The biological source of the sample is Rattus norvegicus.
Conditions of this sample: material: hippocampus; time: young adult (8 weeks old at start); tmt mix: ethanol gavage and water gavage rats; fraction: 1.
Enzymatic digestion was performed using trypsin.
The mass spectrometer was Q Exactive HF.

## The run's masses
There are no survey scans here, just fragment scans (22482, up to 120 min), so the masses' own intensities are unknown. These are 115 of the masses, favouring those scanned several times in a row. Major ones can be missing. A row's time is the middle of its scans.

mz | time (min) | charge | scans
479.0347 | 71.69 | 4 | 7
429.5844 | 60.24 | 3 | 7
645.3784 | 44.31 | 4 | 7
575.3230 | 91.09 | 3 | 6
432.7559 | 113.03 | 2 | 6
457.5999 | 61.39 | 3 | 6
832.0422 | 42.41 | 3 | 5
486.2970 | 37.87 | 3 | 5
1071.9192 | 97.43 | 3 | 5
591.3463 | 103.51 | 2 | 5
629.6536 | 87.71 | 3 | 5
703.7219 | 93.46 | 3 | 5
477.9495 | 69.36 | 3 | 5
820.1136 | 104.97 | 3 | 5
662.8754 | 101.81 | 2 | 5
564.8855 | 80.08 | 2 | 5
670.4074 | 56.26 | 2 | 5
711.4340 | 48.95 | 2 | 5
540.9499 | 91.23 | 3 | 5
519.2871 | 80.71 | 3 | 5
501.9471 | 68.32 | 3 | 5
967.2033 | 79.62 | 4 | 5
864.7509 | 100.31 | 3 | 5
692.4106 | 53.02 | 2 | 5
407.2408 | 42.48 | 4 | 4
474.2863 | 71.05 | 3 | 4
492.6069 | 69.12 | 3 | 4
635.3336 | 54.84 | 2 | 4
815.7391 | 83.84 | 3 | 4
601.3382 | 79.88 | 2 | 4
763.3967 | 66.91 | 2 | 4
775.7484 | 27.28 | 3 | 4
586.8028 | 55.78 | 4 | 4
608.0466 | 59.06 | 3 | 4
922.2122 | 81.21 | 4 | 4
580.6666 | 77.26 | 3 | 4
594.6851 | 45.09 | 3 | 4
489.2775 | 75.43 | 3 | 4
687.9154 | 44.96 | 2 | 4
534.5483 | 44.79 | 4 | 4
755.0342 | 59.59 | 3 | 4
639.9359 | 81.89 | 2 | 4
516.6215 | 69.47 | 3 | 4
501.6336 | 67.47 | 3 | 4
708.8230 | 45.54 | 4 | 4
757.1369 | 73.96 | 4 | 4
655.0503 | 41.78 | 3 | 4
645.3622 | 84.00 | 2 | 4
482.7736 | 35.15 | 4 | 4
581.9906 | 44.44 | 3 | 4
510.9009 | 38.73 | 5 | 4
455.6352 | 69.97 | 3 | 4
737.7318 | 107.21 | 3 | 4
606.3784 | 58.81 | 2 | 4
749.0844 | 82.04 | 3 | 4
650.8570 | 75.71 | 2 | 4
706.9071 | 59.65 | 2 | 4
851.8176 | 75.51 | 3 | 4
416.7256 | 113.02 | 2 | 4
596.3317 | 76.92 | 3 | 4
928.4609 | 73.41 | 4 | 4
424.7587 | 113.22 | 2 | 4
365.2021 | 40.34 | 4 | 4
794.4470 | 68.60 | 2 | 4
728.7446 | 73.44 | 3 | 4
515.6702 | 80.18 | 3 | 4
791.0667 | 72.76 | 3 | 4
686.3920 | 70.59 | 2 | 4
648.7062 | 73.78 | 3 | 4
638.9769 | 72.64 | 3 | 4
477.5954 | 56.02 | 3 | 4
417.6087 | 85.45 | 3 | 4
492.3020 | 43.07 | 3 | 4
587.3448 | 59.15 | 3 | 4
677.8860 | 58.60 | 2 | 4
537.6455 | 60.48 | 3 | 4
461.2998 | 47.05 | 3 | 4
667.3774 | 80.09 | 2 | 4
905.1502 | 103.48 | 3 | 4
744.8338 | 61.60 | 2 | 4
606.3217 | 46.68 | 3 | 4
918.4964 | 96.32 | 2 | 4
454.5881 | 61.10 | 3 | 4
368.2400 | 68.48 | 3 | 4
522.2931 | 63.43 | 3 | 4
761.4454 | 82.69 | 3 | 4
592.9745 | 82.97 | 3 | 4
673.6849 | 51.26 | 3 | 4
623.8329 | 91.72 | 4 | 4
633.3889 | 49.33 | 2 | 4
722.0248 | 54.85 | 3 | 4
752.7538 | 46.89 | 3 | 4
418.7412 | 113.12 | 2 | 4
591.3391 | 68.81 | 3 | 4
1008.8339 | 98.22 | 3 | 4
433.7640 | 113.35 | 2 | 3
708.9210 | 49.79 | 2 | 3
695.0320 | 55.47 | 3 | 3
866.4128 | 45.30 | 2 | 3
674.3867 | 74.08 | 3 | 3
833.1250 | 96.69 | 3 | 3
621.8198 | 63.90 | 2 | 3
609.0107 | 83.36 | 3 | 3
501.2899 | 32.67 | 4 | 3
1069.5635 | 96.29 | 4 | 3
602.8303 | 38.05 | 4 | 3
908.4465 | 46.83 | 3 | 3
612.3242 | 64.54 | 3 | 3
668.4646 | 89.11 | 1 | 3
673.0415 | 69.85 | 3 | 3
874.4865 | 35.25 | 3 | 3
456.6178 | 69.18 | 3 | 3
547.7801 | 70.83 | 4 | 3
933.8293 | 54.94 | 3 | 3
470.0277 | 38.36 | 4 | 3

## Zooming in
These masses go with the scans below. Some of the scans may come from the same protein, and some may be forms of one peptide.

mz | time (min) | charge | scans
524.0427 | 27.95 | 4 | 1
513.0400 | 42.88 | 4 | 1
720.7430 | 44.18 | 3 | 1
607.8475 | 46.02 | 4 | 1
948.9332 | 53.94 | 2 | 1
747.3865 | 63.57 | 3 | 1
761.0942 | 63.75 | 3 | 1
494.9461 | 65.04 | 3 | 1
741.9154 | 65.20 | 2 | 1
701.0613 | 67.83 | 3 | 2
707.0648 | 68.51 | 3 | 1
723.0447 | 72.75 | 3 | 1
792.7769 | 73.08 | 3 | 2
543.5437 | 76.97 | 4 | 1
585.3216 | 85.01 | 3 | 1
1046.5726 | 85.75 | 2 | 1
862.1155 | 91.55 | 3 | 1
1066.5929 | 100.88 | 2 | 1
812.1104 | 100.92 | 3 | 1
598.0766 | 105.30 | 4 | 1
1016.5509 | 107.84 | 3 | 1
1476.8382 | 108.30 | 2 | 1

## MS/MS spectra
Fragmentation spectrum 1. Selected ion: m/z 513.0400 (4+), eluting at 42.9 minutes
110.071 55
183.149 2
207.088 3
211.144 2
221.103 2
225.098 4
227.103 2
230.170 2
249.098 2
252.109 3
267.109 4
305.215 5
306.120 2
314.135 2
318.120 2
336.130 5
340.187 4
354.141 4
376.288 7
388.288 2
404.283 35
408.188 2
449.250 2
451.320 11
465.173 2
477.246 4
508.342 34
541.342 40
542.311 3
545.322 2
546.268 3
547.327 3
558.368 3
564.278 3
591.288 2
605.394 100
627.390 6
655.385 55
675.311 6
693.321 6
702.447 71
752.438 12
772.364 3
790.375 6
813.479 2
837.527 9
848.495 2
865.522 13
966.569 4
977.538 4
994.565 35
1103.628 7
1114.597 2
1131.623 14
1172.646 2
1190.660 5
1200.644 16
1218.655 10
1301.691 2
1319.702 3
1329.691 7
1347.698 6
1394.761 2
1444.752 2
Assigned peaks: imm. H = 110.071, internal PL-CO = 183.149, internal HS-H2O = 207.088, internal PL = 211.144, internal HS = 225.098, internal EP = 227.103, internal EH-H2O = 249.098, internal HN = 252.109, internal EH = 267.109, intact tag = 305.215, internal SEP = 314.135, internal EHS-H2O = 336.130, internal PLE = 340.187, internal EHS = 354.141, a1 = 376.288, b1 = 404.283, y1 = 451.320, internal PLEH = 477.246, y2 = 508.342, b2 = 541.342, internal PLEHS = 564.278, y3 = 605.394, a3 = 627.390, b3 = 655.385, internal PLEHSE = 693.321, y4 = 702.447, b4 = 752.438, y5-H2O = 813.479, a5 = 837.527, b5-NH3 = 848.495, b5 = 865.522, a6 = 966.569, b6-NH3 = 977.538, b6 = 994.565, a7 = 1103.628, b7-NH3 = 1114.597, b7 = 1131.623, a8 = 1190.660, b8-H2O = 1200.644, b8 = 1218.655, a9 = 1319.702, b9-H2O = 1329.691, b9 = 1347.698, y10 = 1394.761, b10 = 1444.752
Top candidate: [+304.2071]-VHNPLEHSEPPGK[+304.2071]
Assignment confidence: 99%
From: Leucine zipper protein 1 (Luzp1, G3V7L9)

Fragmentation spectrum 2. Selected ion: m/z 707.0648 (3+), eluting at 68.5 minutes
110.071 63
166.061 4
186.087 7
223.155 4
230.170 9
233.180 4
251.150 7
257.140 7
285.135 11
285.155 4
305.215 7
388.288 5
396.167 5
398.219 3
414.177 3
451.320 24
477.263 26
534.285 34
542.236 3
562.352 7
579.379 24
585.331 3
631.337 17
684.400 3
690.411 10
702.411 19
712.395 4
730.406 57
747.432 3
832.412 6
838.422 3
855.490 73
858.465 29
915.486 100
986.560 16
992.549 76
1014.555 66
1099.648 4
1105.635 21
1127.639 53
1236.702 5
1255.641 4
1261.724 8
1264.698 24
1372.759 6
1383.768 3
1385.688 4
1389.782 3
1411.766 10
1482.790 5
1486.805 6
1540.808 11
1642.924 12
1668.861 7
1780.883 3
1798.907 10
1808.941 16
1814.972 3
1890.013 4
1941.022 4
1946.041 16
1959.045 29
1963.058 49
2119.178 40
Assigned peaks: imm. H = 110.071, internal QG = 186.087, internal IH-CO = 223.155, internal IH = 251.150, internal HF-CO = 257.140, internal HF = 285.135, internal VQG = 285.155, intact tag = 305.215, internal HFE-H2O = 396.167, internal IHF = 398.219, internal HFE = 414.177, y1 = 451.320, b2 = 477.263, b3 = 534.285, internal HFEQ = 542.236, y2-NH3 = 562.352, y2 = 579.379, b4 = 631.337, y3-H2O = 690.411, a5 = 702.411, b5-H2O = 712.395, b5 = 730.406, y4 = 855.490, b6 = 858.465, b7 = 915.486, a8 = 986.560, y5 = 992.549, b8 = 1014.555, a9 = 1099.648, y6 = 1105.635, b9 = 1127.639, a10 = 1236.702, y8 = 1261.724, b10 = 1264.698, y9-NH3 = 1372.759, a11 = 1383.768, y9 = 1389.782, b11 = 1411.766, b12 = 1540.808, y12 = 1642.924, b13 = 1668.861, parent = 2119.178
Top candidate: [+304.2071]-GDGPVQGVIHFEQK[+304.2071]
Assignment confidence: 99%
From: Superoxide dismutase [Cu-Zn] (Sod1, P07632)

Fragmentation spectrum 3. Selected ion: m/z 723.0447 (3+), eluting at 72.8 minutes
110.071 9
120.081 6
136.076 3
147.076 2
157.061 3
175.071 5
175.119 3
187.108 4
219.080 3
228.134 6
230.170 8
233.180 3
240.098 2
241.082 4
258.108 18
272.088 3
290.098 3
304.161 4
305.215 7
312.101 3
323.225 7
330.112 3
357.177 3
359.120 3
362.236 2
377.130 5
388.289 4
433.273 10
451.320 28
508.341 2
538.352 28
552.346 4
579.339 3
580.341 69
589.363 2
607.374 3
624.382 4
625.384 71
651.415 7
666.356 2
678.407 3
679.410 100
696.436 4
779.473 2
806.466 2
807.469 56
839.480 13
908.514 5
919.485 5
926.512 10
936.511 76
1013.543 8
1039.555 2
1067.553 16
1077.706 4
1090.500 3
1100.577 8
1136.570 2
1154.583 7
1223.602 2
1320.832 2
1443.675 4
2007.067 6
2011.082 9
Assigned peaks: imm. F = 120.081, internal SS-CO = 147.076, internal SS-H2O = 157.061, internal SS = 175.071, internal VS = 187.108, internal MS = 219.080, internal VQ = 228.134, internal QE-H2O = 240.098, internal QE = 258.108, internal SSD-H2O = 272.088, internal SSD = 290.098, intact tag = 305.215, internal VQE = 357.177, b1 = 362.236, internal SSSD = 377.130, b2 = 433.273, y1 = 451.320, y2 = 538.352, a3 = 552.346, b3 = 580.341, y3-H2O = 607.374, y3 = 625.384, a4 = 651.415, b4 = 679.410, a5 = 779.473, b5 = 807.469, y5 = 839.480, a6 = 908.514, b6-NH3 = 919.485, y6 = 926.512, b6 = 936.511, y7 = 1013.543, a7 = 1039.555, b7 = 1067.553, y8 = 1100.577, b8-H2O = 1136.570, b8 = 1154.583, b9-H2O = 1223.602, b11 = 1443.675
Top candidate: [+304.2071]-GAFVQEMSSSDVSSK[+304.2071]
Assignment confidence: 99%
From: DNA repair endonuclease XPF (Ercc4, D3ZT95)

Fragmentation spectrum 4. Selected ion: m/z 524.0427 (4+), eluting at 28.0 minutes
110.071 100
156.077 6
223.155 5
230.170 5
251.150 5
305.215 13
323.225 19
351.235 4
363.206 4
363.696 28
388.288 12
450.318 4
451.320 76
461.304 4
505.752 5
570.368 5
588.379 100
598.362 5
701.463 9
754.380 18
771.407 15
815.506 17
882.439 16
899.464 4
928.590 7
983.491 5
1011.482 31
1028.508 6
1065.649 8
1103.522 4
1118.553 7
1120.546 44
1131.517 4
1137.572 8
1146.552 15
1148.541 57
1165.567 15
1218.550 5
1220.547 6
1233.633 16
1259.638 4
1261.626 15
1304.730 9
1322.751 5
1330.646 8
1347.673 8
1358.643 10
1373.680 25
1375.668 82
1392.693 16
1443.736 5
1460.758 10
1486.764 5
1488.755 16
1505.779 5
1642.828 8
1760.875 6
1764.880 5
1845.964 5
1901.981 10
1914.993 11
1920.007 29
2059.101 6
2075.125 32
Assigned peaks: imm. H = 110.071, internal HI-CO = 223.155, internal HI = 251.150, intact tag = 305.215, y3²⁺ = 351.235, y1 = 451.320, b7-H2O²⁺ = 505.752, y2-H2O = 570.368, y2 = 588.379, y3 = 701.463, b5-NH3 = 754.380, b5 = 771.407, y4 = 815.506, b6-NH3 = 882.439, b6 = 899.464, y5 = 928.590, b7-NH3 = 1011.482, b7 = 1028.508, y6 = 1065.649, a8 = 1137.572, b8-NH3 = 1148.541, b8 = 1165.567, b9-NH3 = 1261.626, y8-H2O = 1304.730, y8 = 1322.751, b10-NH3 = 1375.668, b10 = 1392.693, b11-NH3 = 1488.755, b11 = 1505.779, b12 = 1642.828
Top candidate: [+304.2071]-QGSGHQEHINIHK[+304.2071]
Assignment confidence: 99%
From: Src substrate cortactin (Cttn, Q66HL2)

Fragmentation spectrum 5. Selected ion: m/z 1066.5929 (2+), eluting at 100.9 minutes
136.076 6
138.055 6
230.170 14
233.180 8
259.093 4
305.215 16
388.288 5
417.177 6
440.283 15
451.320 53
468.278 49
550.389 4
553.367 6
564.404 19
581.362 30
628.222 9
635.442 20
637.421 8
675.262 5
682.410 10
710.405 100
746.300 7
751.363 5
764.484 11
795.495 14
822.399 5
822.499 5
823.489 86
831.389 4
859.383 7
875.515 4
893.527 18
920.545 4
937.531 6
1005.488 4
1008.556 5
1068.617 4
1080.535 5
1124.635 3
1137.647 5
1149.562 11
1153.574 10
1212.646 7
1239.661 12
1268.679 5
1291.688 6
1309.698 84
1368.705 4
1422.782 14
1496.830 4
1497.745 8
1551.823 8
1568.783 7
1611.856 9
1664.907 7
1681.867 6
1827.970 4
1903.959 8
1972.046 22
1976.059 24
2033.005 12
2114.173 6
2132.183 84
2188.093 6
Assigned peaks: imm. Y = 136.076, internal EE = 259.093, intact tag = 305.215, internal PFGD = 417.177, a1 = 440.283, y1 = 451.320, b1 = 468.278, a2 = 553.367, y2 = 564.404, b2 = 581.362, y3 = 635.442, internal PFGDEE = 675.262, a3 = 682.410, b3 = 710.405, y4 = 764.484, a4 = 795.495, b4 = 823.489, y5-H2O = 875.515, y5 = 893.527, b5 = 920.545, y6 = 1008.556, b7 = 1124.635, y8 = 1212.646, b8 = 1239.661, y9-H2O = 1291.688, y9 = 1309.698, b9 = 1368.705, y10 = 1422.782, b10 = 1497.745, y11 = 1551.823, b11 = 1568.783, y12 = 1664.907, b12 = 1681.867, parent = 2132.183
Top candidate: [+304.2071]-YIELPFGDEEALK[+304.2071]
Assignment confidence: 99%
From: Cathepsin S (Ctss, A0ABK0LWY8)

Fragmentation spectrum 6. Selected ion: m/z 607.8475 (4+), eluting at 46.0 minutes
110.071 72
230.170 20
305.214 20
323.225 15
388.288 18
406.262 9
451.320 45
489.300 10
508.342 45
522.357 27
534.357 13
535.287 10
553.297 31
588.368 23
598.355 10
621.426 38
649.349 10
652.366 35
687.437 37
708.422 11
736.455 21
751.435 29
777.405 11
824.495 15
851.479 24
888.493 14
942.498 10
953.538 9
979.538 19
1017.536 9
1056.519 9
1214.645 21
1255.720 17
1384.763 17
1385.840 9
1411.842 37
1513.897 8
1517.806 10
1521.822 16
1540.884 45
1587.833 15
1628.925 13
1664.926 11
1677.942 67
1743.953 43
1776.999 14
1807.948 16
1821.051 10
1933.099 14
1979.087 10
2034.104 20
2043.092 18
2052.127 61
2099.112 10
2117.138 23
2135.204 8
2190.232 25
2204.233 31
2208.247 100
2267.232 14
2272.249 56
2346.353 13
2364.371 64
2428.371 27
Assigned peaks: imm. H = 110.071, intact tag = 305.214, b1 = 406.262, y1 = 451.320, b2-CH4SO = 489.300, y2 = 508.342, b2-H2O = 535.287, b2 = 553.297, b3-CH4SO = 588.368, y3 = 621.426, b3 = 652.366, b4-CH4SO = 687.437, y4 = 736.455, b4 = 751.435, b5-CH4SO = 824.495, y5 = 851.479, b5 = 888.493, b6-CH4SO = 953.538, y6 = 979.538, b6 = 1017.536, b7-CH4SO = 1385.840, y7 = 1411.842, b8-CH4SO = 1513.897, y8 = 1540.884, b9-CH4SO = 1628.925, y9 = 1677.942, b10-CH4SO = 1743.953, y10 = 1776.999, b10 = 1807.948, parent = 2428.371
Top candidate: [+304.2071]-TM[+15.9949]VVHEK[+304.2071]QDDLGK[+304.2071]
Assignment confidence: 99%
From: Superoxide dismutase [Cu-Zn] (Sod1, P07632)

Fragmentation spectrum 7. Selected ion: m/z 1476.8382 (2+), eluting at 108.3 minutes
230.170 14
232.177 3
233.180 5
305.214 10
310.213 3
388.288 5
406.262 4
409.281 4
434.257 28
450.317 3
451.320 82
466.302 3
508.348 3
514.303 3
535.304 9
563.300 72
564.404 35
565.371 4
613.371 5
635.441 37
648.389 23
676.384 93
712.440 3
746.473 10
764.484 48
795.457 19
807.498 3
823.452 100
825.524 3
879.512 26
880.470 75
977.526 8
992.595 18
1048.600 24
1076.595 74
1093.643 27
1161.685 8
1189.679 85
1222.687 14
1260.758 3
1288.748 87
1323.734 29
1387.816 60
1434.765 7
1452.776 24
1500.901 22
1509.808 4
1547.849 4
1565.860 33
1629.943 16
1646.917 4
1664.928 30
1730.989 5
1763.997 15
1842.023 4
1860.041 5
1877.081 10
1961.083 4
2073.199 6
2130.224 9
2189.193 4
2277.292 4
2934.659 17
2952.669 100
Assigned peaks: intact tag = 305.214, internal PVL = 310.213, a1 = 406.262, internal PVLV = 409.281, b1 = 434.257, y1 = 451.320, internal PVLVV = 508.348, a2 = 535.304, b2 = 563.300, y2 = 564.404, y3 = 635.441, a3 = 648.389, b3 = 676.384, y4-H2O = 746.473, y4 = 764.484, a4 = 795.457, b4 = 823.452, y5 = 879.512, b5 = 880.470, b6 = 977.526, y6 = 992.595, a7 = 1048.600, b7 = 1076.595, y7 = 1093.643, a8 = 1161.685, b8 = 1189.679, y8 = 1222.687, a9 = 1260.758, b9 = 1288.748, y9 = 1323.734, b10 = 1387.816, y10-H2O = 1434.765, y10 = 1452.776, b11 = 1500.901, y11-H2O = 1547.849, y11 = 1565.860, b12 = 1629.943, y12-H2O = 1646.917, y12 = 1664.928, b13 = 1730.989, y13 = 1763.997, b14-H2O = 1842.023, b14 = 1860.041, y14 = 1877.081, b15 = 1961.083, y16 = 2073.199, y17 = 2130.224, b17 = 2189.193, y18 = 2277.292, parent = 2952.669
Top candidate: [+304.2071]-EEIFGPVLVVLETETLDEAIK[+304.2071]
Assignment confidence: 99%
From: Methylmalonate-semialdehyde/malonate-semialdehyde dehydrogenase [acylating], mitochondrial (Aldh6a1, Q02253)

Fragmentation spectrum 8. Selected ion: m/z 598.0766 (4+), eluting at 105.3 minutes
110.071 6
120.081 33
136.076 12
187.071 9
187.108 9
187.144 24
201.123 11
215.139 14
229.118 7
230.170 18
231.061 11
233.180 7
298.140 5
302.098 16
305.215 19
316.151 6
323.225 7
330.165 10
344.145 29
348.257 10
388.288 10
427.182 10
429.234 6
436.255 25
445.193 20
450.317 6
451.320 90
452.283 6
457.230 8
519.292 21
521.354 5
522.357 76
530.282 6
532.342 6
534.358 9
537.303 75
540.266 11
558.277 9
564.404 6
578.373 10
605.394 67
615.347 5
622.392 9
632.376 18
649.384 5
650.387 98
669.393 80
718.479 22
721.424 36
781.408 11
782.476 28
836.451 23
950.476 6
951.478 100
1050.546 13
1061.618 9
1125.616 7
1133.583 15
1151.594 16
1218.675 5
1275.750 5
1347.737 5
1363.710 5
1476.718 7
Assigned peaks: internal AD = 187.071, internal TL-CO = 187.144, internal VT = 201.123, internal TL = 215.139, internal LD = 229.118, internal DD = 231.061, internal DVT-H2O = 298.140, internal ADD = 302.098, intact tag = 305.215, internal DVT = 316.151, internal TLD = 330.165, internal LDD = 344.145, internal DVTL = 429.234, b1 = 436.255, internal TLDD = 445.193, y1 = 451.320, internal LDDL = 457.230, b2-H2O = 519.292, y2 = 522.357, b2 = 537.303, y3-CH4SO = 605.394, a3 = 622.392, b3-H2O = 632.376, b3 = 650.387, y3 = 669.393, y4-CH4SO = 718.479, b4 = 721.424, y4 = 782.476, b5 = 836.451, b6 = 951.478, b7 = 1050.546, y7-CH4SO = 1061.618, y7 = 1125.616, b8-H2O = 1133.583, b8 = 1151.594, y9-CH4SO = 1275.750, b11-H2O = 1476.718
Top candidate: [+304.2071]-MTLADDVTLDDLIM[+15.9949]AK[+304.2071]
Assignment confidence: 99%
From: 26S proteasome regulatory subunit 4 (Psmc1, P62193)

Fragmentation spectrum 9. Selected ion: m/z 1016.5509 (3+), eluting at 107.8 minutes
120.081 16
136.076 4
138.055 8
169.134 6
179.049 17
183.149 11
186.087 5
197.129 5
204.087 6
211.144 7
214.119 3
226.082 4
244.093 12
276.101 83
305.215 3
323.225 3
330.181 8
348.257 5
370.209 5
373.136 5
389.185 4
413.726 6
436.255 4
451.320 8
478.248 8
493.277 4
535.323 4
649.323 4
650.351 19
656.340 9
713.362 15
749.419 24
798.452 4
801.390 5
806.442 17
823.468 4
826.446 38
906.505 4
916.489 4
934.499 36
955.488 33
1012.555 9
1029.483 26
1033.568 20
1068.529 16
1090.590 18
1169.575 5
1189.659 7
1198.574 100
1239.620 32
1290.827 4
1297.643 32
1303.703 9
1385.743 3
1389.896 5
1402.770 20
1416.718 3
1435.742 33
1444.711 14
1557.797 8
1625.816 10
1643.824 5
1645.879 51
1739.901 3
Assigned peaks: imm. F = 120.081, intact tag = 305.215, internal VGVN = 370.209, b1 = 436.255, b2 = 535.323, b3 = 650.351, b4 = 749.419, y7 = 801.390, b5 = 806.442, a6 = 906.505, b6-H2O = 916.489, b6 = 934.499, y9 = 1029.483, b7 = 1033.568, b8 = 1090.590, b9 = 1189.659, y11 = 1239.620, b10 = 1303.703, b11-NH3 = 1385.743, b11 = 1402.770, y13 = 1435.742, y15 = 1645.879
Top candidate: [+304.2071]-MVDVGQVGVNVPIPVPLPMFSFTGSR
Assignment confidence: 99%
From: Methylmalonate-semialdehyde/malonate-semialdehyde dehydrogenase [acylating], mitochondrial (Aldh6a1, Q02253)

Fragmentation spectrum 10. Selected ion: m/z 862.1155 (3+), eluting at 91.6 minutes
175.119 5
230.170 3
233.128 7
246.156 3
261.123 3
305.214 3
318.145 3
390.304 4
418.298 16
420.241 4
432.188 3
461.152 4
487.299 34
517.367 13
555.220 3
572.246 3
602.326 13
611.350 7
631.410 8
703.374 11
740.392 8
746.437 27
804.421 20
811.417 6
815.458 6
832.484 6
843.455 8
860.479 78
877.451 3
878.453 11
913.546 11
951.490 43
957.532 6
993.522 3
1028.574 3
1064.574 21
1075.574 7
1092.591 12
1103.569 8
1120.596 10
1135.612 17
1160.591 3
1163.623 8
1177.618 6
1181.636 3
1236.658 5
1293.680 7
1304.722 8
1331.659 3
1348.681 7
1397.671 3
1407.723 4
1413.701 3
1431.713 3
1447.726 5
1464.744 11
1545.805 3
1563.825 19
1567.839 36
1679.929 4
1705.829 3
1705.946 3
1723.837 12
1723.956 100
Assigned peaks: y1 = 175.119, internal PY-CO = 233.128, y2 = 246.156, internal PY = 261.123, intact tag = 305.214, internal PYG = 318.145, a1 = 390.304, b1 = 418.298, internal NPYG = 432.188, y5 = 487.299, b2 = 517.367, y6 = 602.326, b3 = 631.410, y7 = 703.374, b4 = 746.437, y8 = 804.421, a5 = 832.484, b5-NH3 = 843.455, b5 = 860.479, y9 = 951.490, b6 = 957.532, y10 = 1064.574, b7-NH3 = 1103.569, b7 = 1120.596, y11 = 1135.612, b8-NH3 = 1160.591, b8 = 1177.618, y12 = 1236.658, y13 = 1293.680, b10-NH3 = 1331.659, b10 = 1348.681, y14 = 1407.723, b11-H2O = 1431.713, y15-NH3 = 1447.726, y15 = 1464.744
Top candidate: [+304.2071]-IVNDNPYGNGTAIFTTN[+0.9840]GAIAR
Assignment confidence: 99%
From: Methylmalonate-semialdehyde/malonate-semialdehyde dehydrogenase [acylating], mitochondrial (Aldh6a1, Q02253)

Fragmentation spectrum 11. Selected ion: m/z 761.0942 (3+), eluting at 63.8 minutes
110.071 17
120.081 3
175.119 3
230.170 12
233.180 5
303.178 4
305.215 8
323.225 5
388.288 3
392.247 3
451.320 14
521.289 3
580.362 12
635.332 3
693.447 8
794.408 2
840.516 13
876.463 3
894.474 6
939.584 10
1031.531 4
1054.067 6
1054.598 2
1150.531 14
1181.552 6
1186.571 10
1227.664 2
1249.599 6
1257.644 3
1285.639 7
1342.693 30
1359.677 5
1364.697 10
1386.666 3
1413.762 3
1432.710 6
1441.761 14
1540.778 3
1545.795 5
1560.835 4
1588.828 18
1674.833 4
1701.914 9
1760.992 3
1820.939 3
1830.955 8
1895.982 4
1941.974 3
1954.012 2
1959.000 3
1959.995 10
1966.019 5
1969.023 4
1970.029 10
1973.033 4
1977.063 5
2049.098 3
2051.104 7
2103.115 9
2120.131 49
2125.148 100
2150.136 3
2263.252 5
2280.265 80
Assigned peaks: imm. F = 120.081, intact tag = 305.215, b1 = 392.247, y1 = 451.320, b2 = 521.289, y2 = 580.362, b3 = 635.332, y3 = 693.447, y4 = 840.516, y5 = 939.584, b5 = 1227.664, b6 = 1342.693, a7 = 1413.762, b7 = 1441.761, a8 = 1560.835, b8 = 1588.828, b9 = 1701.914, y9 = 1760.992, b10 = 1830.955
Top candidate: [+304.2071]-SENC[+57.0215]K[+304.2071]DVFIEK[+304.2071]
Assignment confidence: 99%
From: Amyloid-beta A4 precursor protein-binding family A member 1 (Apba1, O35430)

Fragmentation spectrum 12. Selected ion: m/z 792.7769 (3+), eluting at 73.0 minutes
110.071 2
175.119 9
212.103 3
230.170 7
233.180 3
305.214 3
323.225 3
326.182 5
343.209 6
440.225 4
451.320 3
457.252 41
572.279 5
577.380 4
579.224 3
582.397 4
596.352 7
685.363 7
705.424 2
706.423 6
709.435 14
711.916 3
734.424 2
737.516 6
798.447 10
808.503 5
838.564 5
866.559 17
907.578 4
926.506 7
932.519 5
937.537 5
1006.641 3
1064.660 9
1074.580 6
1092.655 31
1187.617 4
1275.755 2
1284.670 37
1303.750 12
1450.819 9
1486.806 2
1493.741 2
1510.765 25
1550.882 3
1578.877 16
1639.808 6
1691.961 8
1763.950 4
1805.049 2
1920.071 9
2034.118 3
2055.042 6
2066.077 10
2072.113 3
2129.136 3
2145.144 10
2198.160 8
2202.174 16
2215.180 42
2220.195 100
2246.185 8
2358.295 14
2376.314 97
Assigned peaks: y1 = 175.119, internal PN = 212.103, intact tag = 305.214, y3-NH3 = 326.182, y3 = 343.209, y4-NH3 = 440.225, y4 = 457.252, y5 = 572.279, y6 = 685.363, b1 = 737.516, y7 = 798.447, a2 = 838.564, b2 = 866.559, y8 = 926.506, a4 = 1064.660, b4 = 1092.655, y10 = 1187.617, a6 = 1275.755, y11 = 1284.670, b6 = 1303.750, b7 = 1450.819, y13-NH3 = 1493.741, y13 = 1510.765, a8 = 1550.882, b8 = 1578.877, y14 = 1639.808, b9 = 1691.961, b10 = 1805.049, b11 = 1920.071, b12 = 2034.118, parent = 2376.314
Top candidate: [+304.2071]-K[+304.2071]EPEPNFQLLDNPAR
Assignment confidence: 99%
From: 26S proteasome non-ATPase regulatory subunit 1 (Psmd1, O88761)

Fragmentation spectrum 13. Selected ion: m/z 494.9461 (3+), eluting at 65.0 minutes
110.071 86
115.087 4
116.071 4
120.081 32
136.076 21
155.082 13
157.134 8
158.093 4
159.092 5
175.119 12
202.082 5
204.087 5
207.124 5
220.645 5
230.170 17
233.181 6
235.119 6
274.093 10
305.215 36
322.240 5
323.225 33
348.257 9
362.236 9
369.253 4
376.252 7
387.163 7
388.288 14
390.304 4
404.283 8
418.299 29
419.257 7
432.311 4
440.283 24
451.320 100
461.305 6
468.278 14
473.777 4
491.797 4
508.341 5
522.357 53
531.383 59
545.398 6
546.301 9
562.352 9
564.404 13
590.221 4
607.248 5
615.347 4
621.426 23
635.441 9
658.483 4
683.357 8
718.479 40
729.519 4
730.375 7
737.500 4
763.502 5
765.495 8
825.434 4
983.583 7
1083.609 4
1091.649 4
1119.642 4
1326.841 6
Assigned peaks: imm. Y = 136.076, b2 = 202.082, intact tag = 305.215, b4 = 387.163, y1 = 451.320, y2 = 522.357, b6-NH3 = 590.221, b6 = 607.248, y3 = 635.441, y5 = 763.502
Top candidate: NSNAYGIGALAK[+304.2071]
Assignment confidence: 99%
From: Protein FAM131B (Fam131b, Q568Z1)

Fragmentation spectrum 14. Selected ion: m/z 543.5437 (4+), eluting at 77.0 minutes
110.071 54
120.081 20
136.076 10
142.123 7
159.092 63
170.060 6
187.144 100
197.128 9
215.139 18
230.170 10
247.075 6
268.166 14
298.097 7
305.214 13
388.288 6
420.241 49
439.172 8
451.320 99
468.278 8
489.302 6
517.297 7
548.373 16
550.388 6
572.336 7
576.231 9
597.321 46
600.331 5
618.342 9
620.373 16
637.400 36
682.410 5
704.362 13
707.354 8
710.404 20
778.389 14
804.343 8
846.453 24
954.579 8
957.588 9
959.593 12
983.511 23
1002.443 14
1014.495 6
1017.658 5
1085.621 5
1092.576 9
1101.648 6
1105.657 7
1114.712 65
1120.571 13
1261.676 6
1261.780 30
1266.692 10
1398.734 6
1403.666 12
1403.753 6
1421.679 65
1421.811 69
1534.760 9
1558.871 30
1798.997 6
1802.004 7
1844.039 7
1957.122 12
Assigned peaks: imm. H = 110.071, imm. W = 159.092, internal TL-CO = 187.144, internal TL-H2O = 197.128, internal TL = 215.139, intact tag = 305.214, b1 = 420.241, internal HWD = 439.172, y1 = 451.320, a2 = 489.302, b2 = 517.297, internal DHHW = 576.231, b3-H2O = 600.331, b3 = 618.342, y2-NH3 = 620.373, y2 = 637.400, b5 = 846.453, b6 = 983.511, a7 = 1092.576, b7 = 1120.571, b9-H2O = 1403.666, b9 = 1421.679, b10 = 1534.760
Top candidate: [+304.2071]-DPTLDHHWDLWK[+304.2071]
Assignment confidence: 99%
From: Cathepsin S (Ctss, A0ABK0LWY8)

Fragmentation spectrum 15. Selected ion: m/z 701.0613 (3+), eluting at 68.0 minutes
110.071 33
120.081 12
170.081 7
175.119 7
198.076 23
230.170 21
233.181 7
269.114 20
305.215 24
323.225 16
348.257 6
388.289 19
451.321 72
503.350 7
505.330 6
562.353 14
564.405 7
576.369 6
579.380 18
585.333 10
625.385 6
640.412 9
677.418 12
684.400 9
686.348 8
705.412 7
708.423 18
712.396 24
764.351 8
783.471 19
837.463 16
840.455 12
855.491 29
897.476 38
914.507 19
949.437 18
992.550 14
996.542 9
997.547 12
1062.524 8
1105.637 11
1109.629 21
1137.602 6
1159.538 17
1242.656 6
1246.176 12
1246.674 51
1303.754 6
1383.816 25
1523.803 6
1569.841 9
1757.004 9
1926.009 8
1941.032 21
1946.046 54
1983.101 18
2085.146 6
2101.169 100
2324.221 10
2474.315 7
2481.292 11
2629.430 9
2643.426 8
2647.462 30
Compared with scan 2, the neutral mass is about 18.01 Da lighter. Shared peaks include that scan's y1, y2, y4, y5 and y6. Moved by the same mass: scan 2's b5 to 712.396, b6 to 840.455, b7 to 897.476, b8 to 996.542, b9 to 1109.629.
Assigned peaks: imm. H = 110.071, imm. F = 120.081, intact tag = 305.215, y1 = 451.321, y2-NH3 = 562.353, y2 = 579.380, a5 = 684.400, y3 = 708.423, b5 = 712.396, b6 = 840.455, y4 = 855.491, b7 = 897.476, y5 = 992.550, b8 = 996.542, y6 = 1105.637, b9 = 1109.629, parent = 2101.169
Top candidate: [+304.2071]-GD[-18.0106]GPVQGVIHFEQK[+304.2071]
Assignment confidence: 85%
From: Superoxide dismutase [Cu-Zn] (Sod1, P07632)

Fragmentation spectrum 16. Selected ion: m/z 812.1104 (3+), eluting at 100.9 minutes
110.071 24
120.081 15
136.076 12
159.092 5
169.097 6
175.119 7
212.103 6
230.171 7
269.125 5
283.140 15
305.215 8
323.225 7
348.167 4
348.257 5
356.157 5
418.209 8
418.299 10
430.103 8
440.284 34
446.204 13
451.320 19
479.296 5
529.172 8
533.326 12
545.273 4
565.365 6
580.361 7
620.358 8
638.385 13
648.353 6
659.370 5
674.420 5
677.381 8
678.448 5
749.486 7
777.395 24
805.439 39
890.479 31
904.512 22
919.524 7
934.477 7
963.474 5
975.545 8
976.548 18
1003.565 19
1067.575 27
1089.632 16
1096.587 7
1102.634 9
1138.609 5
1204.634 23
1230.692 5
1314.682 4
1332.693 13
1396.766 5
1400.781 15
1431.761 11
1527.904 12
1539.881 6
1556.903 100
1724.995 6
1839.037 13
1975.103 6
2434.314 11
Assigned peaks: imm. H = 110.071, imm. Y = 136.076, y1 = 175.119, intact tag = 305.215, b2 = 533.326, a3 = 620.358, b3 = 648.353, y6 = 674.420, b4 = 777.395, b5 = 890.479, y8 = 904.512, b6 = 1003.565, y9 = 1067.575, b7 = 1102.634, y10 = 1204.634, b8 = 1230.692, y11-H2O = 1314.682, y11 = 1332.693, y12 = 1431.761, parent = 2434.314
Top candidate: [+304.2071]-DLDELIVQHYTELTTAIR
Assignment confidence: 95%
From: Exocyst complex component 4 (Exoc4, Q62824)

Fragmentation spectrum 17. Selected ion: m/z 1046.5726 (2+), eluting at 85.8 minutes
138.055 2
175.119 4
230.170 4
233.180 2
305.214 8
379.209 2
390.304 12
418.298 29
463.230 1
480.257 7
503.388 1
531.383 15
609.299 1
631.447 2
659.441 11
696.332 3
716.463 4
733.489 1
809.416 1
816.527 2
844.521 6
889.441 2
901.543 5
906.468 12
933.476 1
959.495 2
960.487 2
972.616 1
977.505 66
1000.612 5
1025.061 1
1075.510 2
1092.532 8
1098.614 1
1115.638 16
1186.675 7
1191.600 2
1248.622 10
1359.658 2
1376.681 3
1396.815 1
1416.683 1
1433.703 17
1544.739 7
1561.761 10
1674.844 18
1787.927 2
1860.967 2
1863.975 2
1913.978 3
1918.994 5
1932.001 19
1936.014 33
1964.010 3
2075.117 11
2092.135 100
Assigned peaks: y1 = 175.119, intact tag = 305.214, y3 = 379.209, a1 = 390.304, b1 = 418.298, y4-NH3 = 463.230, y4 = 480.257, a2 = 503.388, b2 = 531.383, y5 = 609.299, a3 = 631.447, b3 = 659.441, y6 = 696.332, b4 = 716.463, y7 = 809.416, a5 = 816.527, b5 = 844.521, y8-NH3 = 889.441, b6 = 901.543, y8 = 906.468, y9-H2O = 959.495, y9-NH3 = 960.487, a7 = 972.616, y9 = 977.505, b7 = 1000.612, y10-NH3 = 1075.510, y10 = 1092.532, b8-NH3 = 1098.614, b8 = 1115.638, b9 = 1186.675, y11 = 1191.600, y12 = 1248.622, y13-NH3 = 1359.658, y13 = 1376.681, b11 = 1396.815, y14-NH3 = 1416.683, y14 = 1433.703, y15-NH3 = 1544.739, y15 = 1561.761, y16 = 1674.844, parent = 2092.135
Top candidate: [+304.2071]-IIQGQGVDAPLSETGFR
Assignment confidence: 99%
From: Fructose-2,6-bisphosphatase TIGAR (Tigar, A0A0G2K8S8)

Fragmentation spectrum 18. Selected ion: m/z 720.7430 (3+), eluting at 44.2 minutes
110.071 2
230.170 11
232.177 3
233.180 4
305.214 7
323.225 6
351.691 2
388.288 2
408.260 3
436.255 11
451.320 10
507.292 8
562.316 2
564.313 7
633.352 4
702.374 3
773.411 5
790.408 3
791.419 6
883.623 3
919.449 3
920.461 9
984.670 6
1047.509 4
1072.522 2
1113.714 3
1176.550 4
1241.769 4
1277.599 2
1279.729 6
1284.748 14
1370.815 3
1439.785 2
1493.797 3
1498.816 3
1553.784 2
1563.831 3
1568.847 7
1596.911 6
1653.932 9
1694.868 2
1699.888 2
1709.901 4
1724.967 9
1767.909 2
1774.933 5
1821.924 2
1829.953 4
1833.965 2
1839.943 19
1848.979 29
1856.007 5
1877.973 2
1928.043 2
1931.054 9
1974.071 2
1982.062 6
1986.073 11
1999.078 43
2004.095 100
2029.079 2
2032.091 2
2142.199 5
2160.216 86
Assigned peaks: intact tag = 305.214, a1 = 408.260, b1 = 436.255, y1 = 451.320, b2 = 507.292, b3 = 564.313, b5 = 790.408, y2 = 883.623, b6 = 919.449, y3 = 984.670, b7 = 1047.509, y4 = 1113.714, b8 = 1176.550, y5 = 1241.769, b9 = 1277.599, y6 = 1370.815, y8 = 1596.911, y9 = 1653.932, b10 = 1709.901, y10 = 1724.967, parent = 2160.216
Top candidate: [+304.2071]-MAGPEEQETK[+304.2071]K[+304.2071]
Assignment confidence: 99%
From: DNA repair endonuclease XPF (Ercc4, D3ZT95)

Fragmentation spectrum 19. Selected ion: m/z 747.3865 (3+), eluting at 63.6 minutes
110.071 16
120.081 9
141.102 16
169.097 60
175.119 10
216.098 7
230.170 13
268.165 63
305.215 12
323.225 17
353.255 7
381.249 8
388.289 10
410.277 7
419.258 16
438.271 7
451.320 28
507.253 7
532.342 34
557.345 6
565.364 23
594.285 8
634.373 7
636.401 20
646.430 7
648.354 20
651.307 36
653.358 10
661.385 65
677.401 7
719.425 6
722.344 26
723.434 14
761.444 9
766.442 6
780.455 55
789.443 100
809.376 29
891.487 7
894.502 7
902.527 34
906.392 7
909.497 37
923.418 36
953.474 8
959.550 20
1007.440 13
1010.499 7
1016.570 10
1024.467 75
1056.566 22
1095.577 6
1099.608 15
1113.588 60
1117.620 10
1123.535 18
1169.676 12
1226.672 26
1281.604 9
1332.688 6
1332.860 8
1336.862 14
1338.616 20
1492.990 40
Assigned peaks: y1 = 175.119, internal TN = 216.098, intact tag = 305.215, b1 = 419.258, y5 = 507.253, b2 = 532.342, y6 = 594.285, y7 = 651.307, b3 = 661.385, y8 = 722.344, a4 = 761.444, b4 = 789.443, y9 = 809.376, b5 = 902.527, y10-NH3 = 906.392, y10 = 923.418, b6 = 959.550, y11-NH3 = 1007.440, b7 = 1016.570, y11 = 1024.467, b8-H2O = 1099.608, b8 = 1117.620, y12 = 1123.535, y14 = 1281.604, y15 = 1338.616
Top candidate: [+304.2071]-NLEQLGGTVTNSAGSGTSSR
Assignment confidence: 99%
From: Syntaxin-binding protein 2 (Stxbp2, Q62753)

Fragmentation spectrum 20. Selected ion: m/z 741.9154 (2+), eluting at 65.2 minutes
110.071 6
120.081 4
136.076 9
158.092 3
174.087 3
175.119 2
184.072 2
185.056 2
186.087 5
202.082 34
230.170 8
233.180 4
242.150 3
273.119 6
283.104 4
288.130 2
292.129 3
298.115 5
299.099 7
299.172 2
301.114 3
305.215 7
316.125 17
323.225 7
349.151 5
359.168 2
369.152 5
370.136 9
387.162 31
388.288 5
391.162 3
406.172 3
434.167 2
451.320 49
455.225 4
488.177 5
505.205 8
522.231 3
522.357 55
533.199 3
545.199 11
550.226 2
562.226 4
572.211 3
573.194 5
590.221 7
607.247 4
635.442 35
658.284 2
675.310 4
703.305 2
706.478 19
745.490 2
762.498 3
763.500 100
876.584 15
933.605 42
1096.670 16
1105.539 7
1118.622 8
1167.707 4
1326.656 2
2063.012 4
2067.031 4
Same neutral mass as scan 13, at another charge and at about the same time. Shared peaks include that scan's b2, b4, b6, y1, y2, y3 and y5.
Assigned peaks: imm. Y = 136.076, internal NA-CO = 158.092, a2 = 174.087, b2-H2O = 184.072, b2-NH3 = 185.056, internal NA = 186.087, b2 = 202.082, internal IGA = 242.150, internal SNA = 273.119, a3 = 288.130, internal AYG = 292.129, b3-H2O = 298.115, b3-NH3 = 299.099, internal GIGA = 299.172, intact tag = 305.215, b3 = 316.125, internal NAY = 349.151, a4 = 359.168, b4-H2O = 369.152, b4-NH3 = 370.136, b4 = 387.162, internal NAYG = 406.172, y1 = 451.320, a5 = 522.231, y2 = 522.357, b5-NH3 = 533.199, b5 = 550.226, b6-NH3 = 590.221, b6 = 607.247, y3 = 635.442, b7-NH3 = 703.305, y4 = 706.478, y5 = 763.500, y6 = 876.584, y7 = 933.605, y8 = 1096.670, y9 = 1167.707
Top candidate: NSNAYGIGALAK[+304.2071]
Assignment confidence: 99%
From: Protein FAM131B (Fam131b, Q568Z1)

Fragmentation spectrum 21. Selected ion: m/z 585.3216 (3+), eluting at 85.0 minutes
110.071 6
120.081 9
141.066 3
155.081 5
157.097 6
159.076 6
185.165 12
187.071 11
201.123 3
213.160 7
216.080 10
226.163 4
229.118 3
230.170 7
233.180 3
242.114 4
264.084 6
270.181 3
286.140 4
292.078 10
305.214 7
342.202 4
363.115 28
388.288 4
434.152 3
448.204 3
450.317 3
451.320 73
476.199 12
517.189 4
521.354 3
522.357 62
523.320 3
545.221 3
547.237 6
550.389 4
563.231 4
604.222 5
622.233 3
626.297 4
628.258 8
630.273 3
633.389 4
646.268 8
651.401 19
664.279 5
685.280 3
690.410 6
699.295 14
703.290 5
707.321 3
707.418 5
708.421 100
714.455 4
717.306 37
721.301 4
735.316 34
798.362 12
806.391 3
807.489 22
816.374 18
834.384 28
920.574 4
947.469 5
Assigned peaks: internal VG = 157.097, internal GE-CO = 159.076, internal VL-CO = 185.165, internal GE = 187.071, internal LS = 201.123, internal VL = 213.160, y1²⁺ = 226.163, a2 = 264.084, internal LVG = 270.181, internal VGE = 286.140, b2 = 292.078, intact tag = 305.214, b3 = 363.115, a4 = 448.204, y1 = 451.320, b4 = 476.199, y2 = 522.357, b5-H2O = 545.221, b5 = 563.231, y3-H2O = 633.389, b6-H2O = 646.268, y3 = 651.401, b6 = 664.279, y4-H2O = 690.410, a7 = 707.321, y4 = 708.421, b7-H2O = 717.306, b7 = 735.316, a8 = 806.391, y5 = 807.489, b8-H2O = 816.374, b8 = 834.384, y6 = 920.574, b9 = 947.469
Top candidate: C[+57.0215]MALSTAVLVGEAK[+304.2071]
Assignment confidence: 99%
From: Methylmalonate-semialdehyde/malonate-semialdehyde dehydrogenase [acylating], mitochondrial (Aldh6a1, Q02253)

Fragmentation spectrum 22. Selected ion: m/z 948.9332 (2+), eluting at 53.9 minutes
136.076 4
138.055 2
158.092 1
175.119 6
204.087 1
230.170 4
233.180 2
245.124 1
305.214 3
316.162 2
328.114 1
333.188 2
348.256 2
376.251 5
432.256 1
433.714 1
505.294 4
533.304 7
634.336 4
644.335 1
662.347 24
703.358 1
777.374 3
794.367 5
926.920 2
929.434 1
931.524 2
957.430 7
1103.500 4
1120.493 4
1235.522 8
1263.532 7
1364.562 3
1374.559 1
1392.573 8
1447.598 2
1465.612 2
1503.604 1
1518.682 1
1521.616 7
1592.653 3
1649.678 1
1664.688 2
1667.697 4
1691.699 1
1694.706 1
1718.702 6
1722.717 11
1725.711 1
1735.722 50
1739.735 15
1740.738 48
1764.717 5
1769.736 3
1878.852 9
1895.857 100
Assigned peaks: imm. Y = 136.076, y1-NH3 = 158.092, y1 = 175.119, y2-NH3 = 245.124, intact tag = 305.214, y3-NH3 = 316.162, y3 = 333.188, a1 = 348.256, b1 = 376.251, y4 = 432.256, b2 = 505.294, y5 = 533.304, b3 = 634.336, y6-H2O = 644.335, y6 = 662.347, y7 = 777.374, b4 = 794.367, a5 = 929.434, b5 = 957.430, y9 = 1103.500, b6 = 1120.493, b7 = 1235.522, y10 = 1263.532, b8 = 1364.562, y11-H2O = 1374.559, y11 = 1392.573, b9-H2O = 1447.598, b9 = 1465.612, y12-H2O = 1503.604, y12 = 1521.616
Top candidate: [+304.2071]-AEEC[+57.0215]YYDETVASR
Assignment confidence: 99%
From: Laminin subunit alpha 2 (Lama2, A0A8I5ZPP7)

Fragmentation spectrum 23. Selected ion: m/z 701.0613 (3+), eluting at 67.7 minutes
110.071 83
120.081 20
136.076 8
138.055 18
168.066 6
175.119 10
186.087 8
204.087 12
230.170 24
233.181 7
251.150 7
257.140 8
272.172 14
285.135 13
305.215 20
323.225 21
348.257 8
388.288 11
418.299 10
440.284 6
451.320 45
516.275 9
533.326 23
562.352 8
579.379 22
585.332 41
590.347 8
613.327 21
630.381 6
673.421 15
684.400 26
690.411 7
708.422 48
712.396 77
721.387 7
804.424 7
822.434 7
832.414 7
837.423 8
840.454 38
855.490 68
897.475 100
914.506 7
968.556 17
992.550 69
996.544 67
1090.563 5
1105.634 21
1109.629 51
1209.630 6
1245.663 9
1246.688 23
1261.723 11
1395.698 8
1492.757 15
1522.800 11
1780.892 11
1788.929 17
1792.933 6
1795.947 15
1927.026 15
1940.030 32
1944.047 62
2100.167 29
The same precursor as scan 15 and at about the same time. Shared peaks include that scan's b8, b9, y1, y2, y3, y4, y5 and y6.
Assigned peaks: imm. H = 110.071, imm. F = 120.081, internal QG = 186.087, internal IH = 251.150, internal HF-CO = 257.140, internal HF = 285.135, intact tag = 305.215, y1 = 451.320, b3 = 516.275, y2-NH3 = 562.352, y2 = 579.379, a4 = 585.332, b4 = 613.327, a5 = 684.400, y3-H2O = 690.411, y3 = 708.422, b5 = 712.396, b6 = 840.454, y4 = 855.490, b7 = 897.475, a8 = 968.556, y5 = 992.550, b8 = 996.544, y6 = 1105.634, b9 = 1109.629, b10 = 1246.688, y8 = 1261.723, b12 = 1522.800
Top candidate: [+304.2071]-GD[-18.0106]GPVQGVIHFEQK[+304.2071]
Assignment confidence: 85%
From: Superoxide dismutase [Cu-Zn] (Sod1, P07632)

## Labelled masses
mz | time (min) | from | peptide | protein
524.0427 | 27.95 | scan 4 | [+304.2071]-QGSGHQEHINIHK[+304.2071] | Cttn
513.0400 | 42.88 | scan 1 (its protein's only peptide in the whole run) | [+304.2071]-VHNPLEHSEPPGK[+304.2071] | Luzp1 (rests on one peptide)
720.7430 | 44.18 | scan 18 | [+304.2071]-MAGPEEQETK[+304.2071]K[+304.2071] | Ercc4
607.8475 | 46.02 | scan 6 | [+304.2071]-TM[+15.9949]VVHEK[+304.2071]QDDLGK[+304.2071] | Sod1
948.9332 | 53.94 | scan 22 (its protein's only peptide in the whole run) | [+304.2071]-AEEC[+57.0215]YYDETVASR | Lama2 (rests on one peptide)
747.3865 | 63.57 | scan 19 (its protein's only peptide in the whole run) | [+304.2071]-NLEQLGGTVTNSAGSGTSSR | Stxbp2 (rests on one peptide)
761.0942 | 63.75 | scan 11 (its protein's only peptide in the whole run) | [+304.2071]-SENC[+57.0215]K[+304.2071]DVFIEK[+304.2071] | Apba1 (rests on one peptide)
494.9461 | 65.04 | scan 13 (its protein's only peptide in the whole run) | NSNAYGIGALAK[+304.2071] | Fam131b (rests on one peptide)
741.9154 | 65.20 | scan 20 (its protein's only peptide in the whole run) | NSNAYGIGALAK[+304.2071] | Fam131b (rests on one peptide)
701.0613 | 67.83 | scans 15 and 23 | [+304.2071]-GD[-18.0106]GPVQGVIHFEQK[+304.2071] | Sod1
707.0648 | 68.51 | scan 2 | [+304.2071]-GDGPVQGVIHFEQK[+304.2071] | Sod1
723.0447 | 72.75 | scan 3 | [+304.2071]-GAFVQEMSSSDVSSK[+304.2071] | Ercc4
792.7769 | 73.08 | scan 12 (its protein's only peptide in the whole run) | [+304.2071]-K[+304.2071]EPEPNFQLLDNPAR | Psmd1 (rests on one peptide)
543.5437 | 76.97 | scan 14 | [+304.2071]-DPTLDHHWDLWK[+304.2071] | Ctss
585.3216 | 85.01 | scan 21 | C[+57.0215]MALSTAVLVGEAK[+304.2071] | Aldh6a1
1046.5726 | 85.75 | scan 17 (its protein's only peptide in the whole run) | [+304.2071]-IIQGQGVDAPLSETGFR | Tigar (rests on one peptide)
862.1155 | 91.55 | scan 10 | [+304.2071]-IVNDNPYGNGTAIFTTN[+0.9840]GAIAR | Aldh6a1
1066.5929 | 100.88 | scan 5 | [+304.2071]-YIELPFGDEEALK[+304.2071] | Ctss
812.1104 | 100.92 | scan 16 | [+304.2071]-DLDELIVQHYTELTTAIR | Exoc4
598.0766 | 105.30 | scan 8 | [+304.2071]-MTLADDVTLDDLIM[+15.9949]AK[+304.2071] | Psmc1
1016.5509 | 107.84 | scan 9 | [+304.2071]-MVDVGQVGVNVPIPVPLPMFSFTGSR | Aldh6a1
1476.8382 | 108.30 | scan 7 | [+304.2071]-EEIFGPVLVVLETETLDEAIK[+304.2071] | Aldh6a1

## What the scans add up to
- Scans 2, 6, 15 and 23: 2 peptides of Superoxide dismutase [Cu-Zn] (Sod1, P07632). These scans cover residues 11-24 and 117-129 of its 154 residues.
- Scans 3 and 18: 2 peptides of DNA repair endonuclease XPF (Ercc4, D3ZT95). These scans cover residues 361-371 and 774-788 of its 917 residues.
- Scans 5 and 14: 2 peptides of Cathepsin S (Ctss, A0ABK0LWY8). These scans cover residues 30-41 and 277-289 of its 381 residues.
- Scans 7, 9, 10 and 21: 4 peptides of Methylmalonate-semialdehyde/malonate-semialdehyde dehydrogenase [acylating], mitochondrial (Aldh6a1, Q02253). These scans cover residues 317-330, 416-458 and 463-488 of its 535 residues.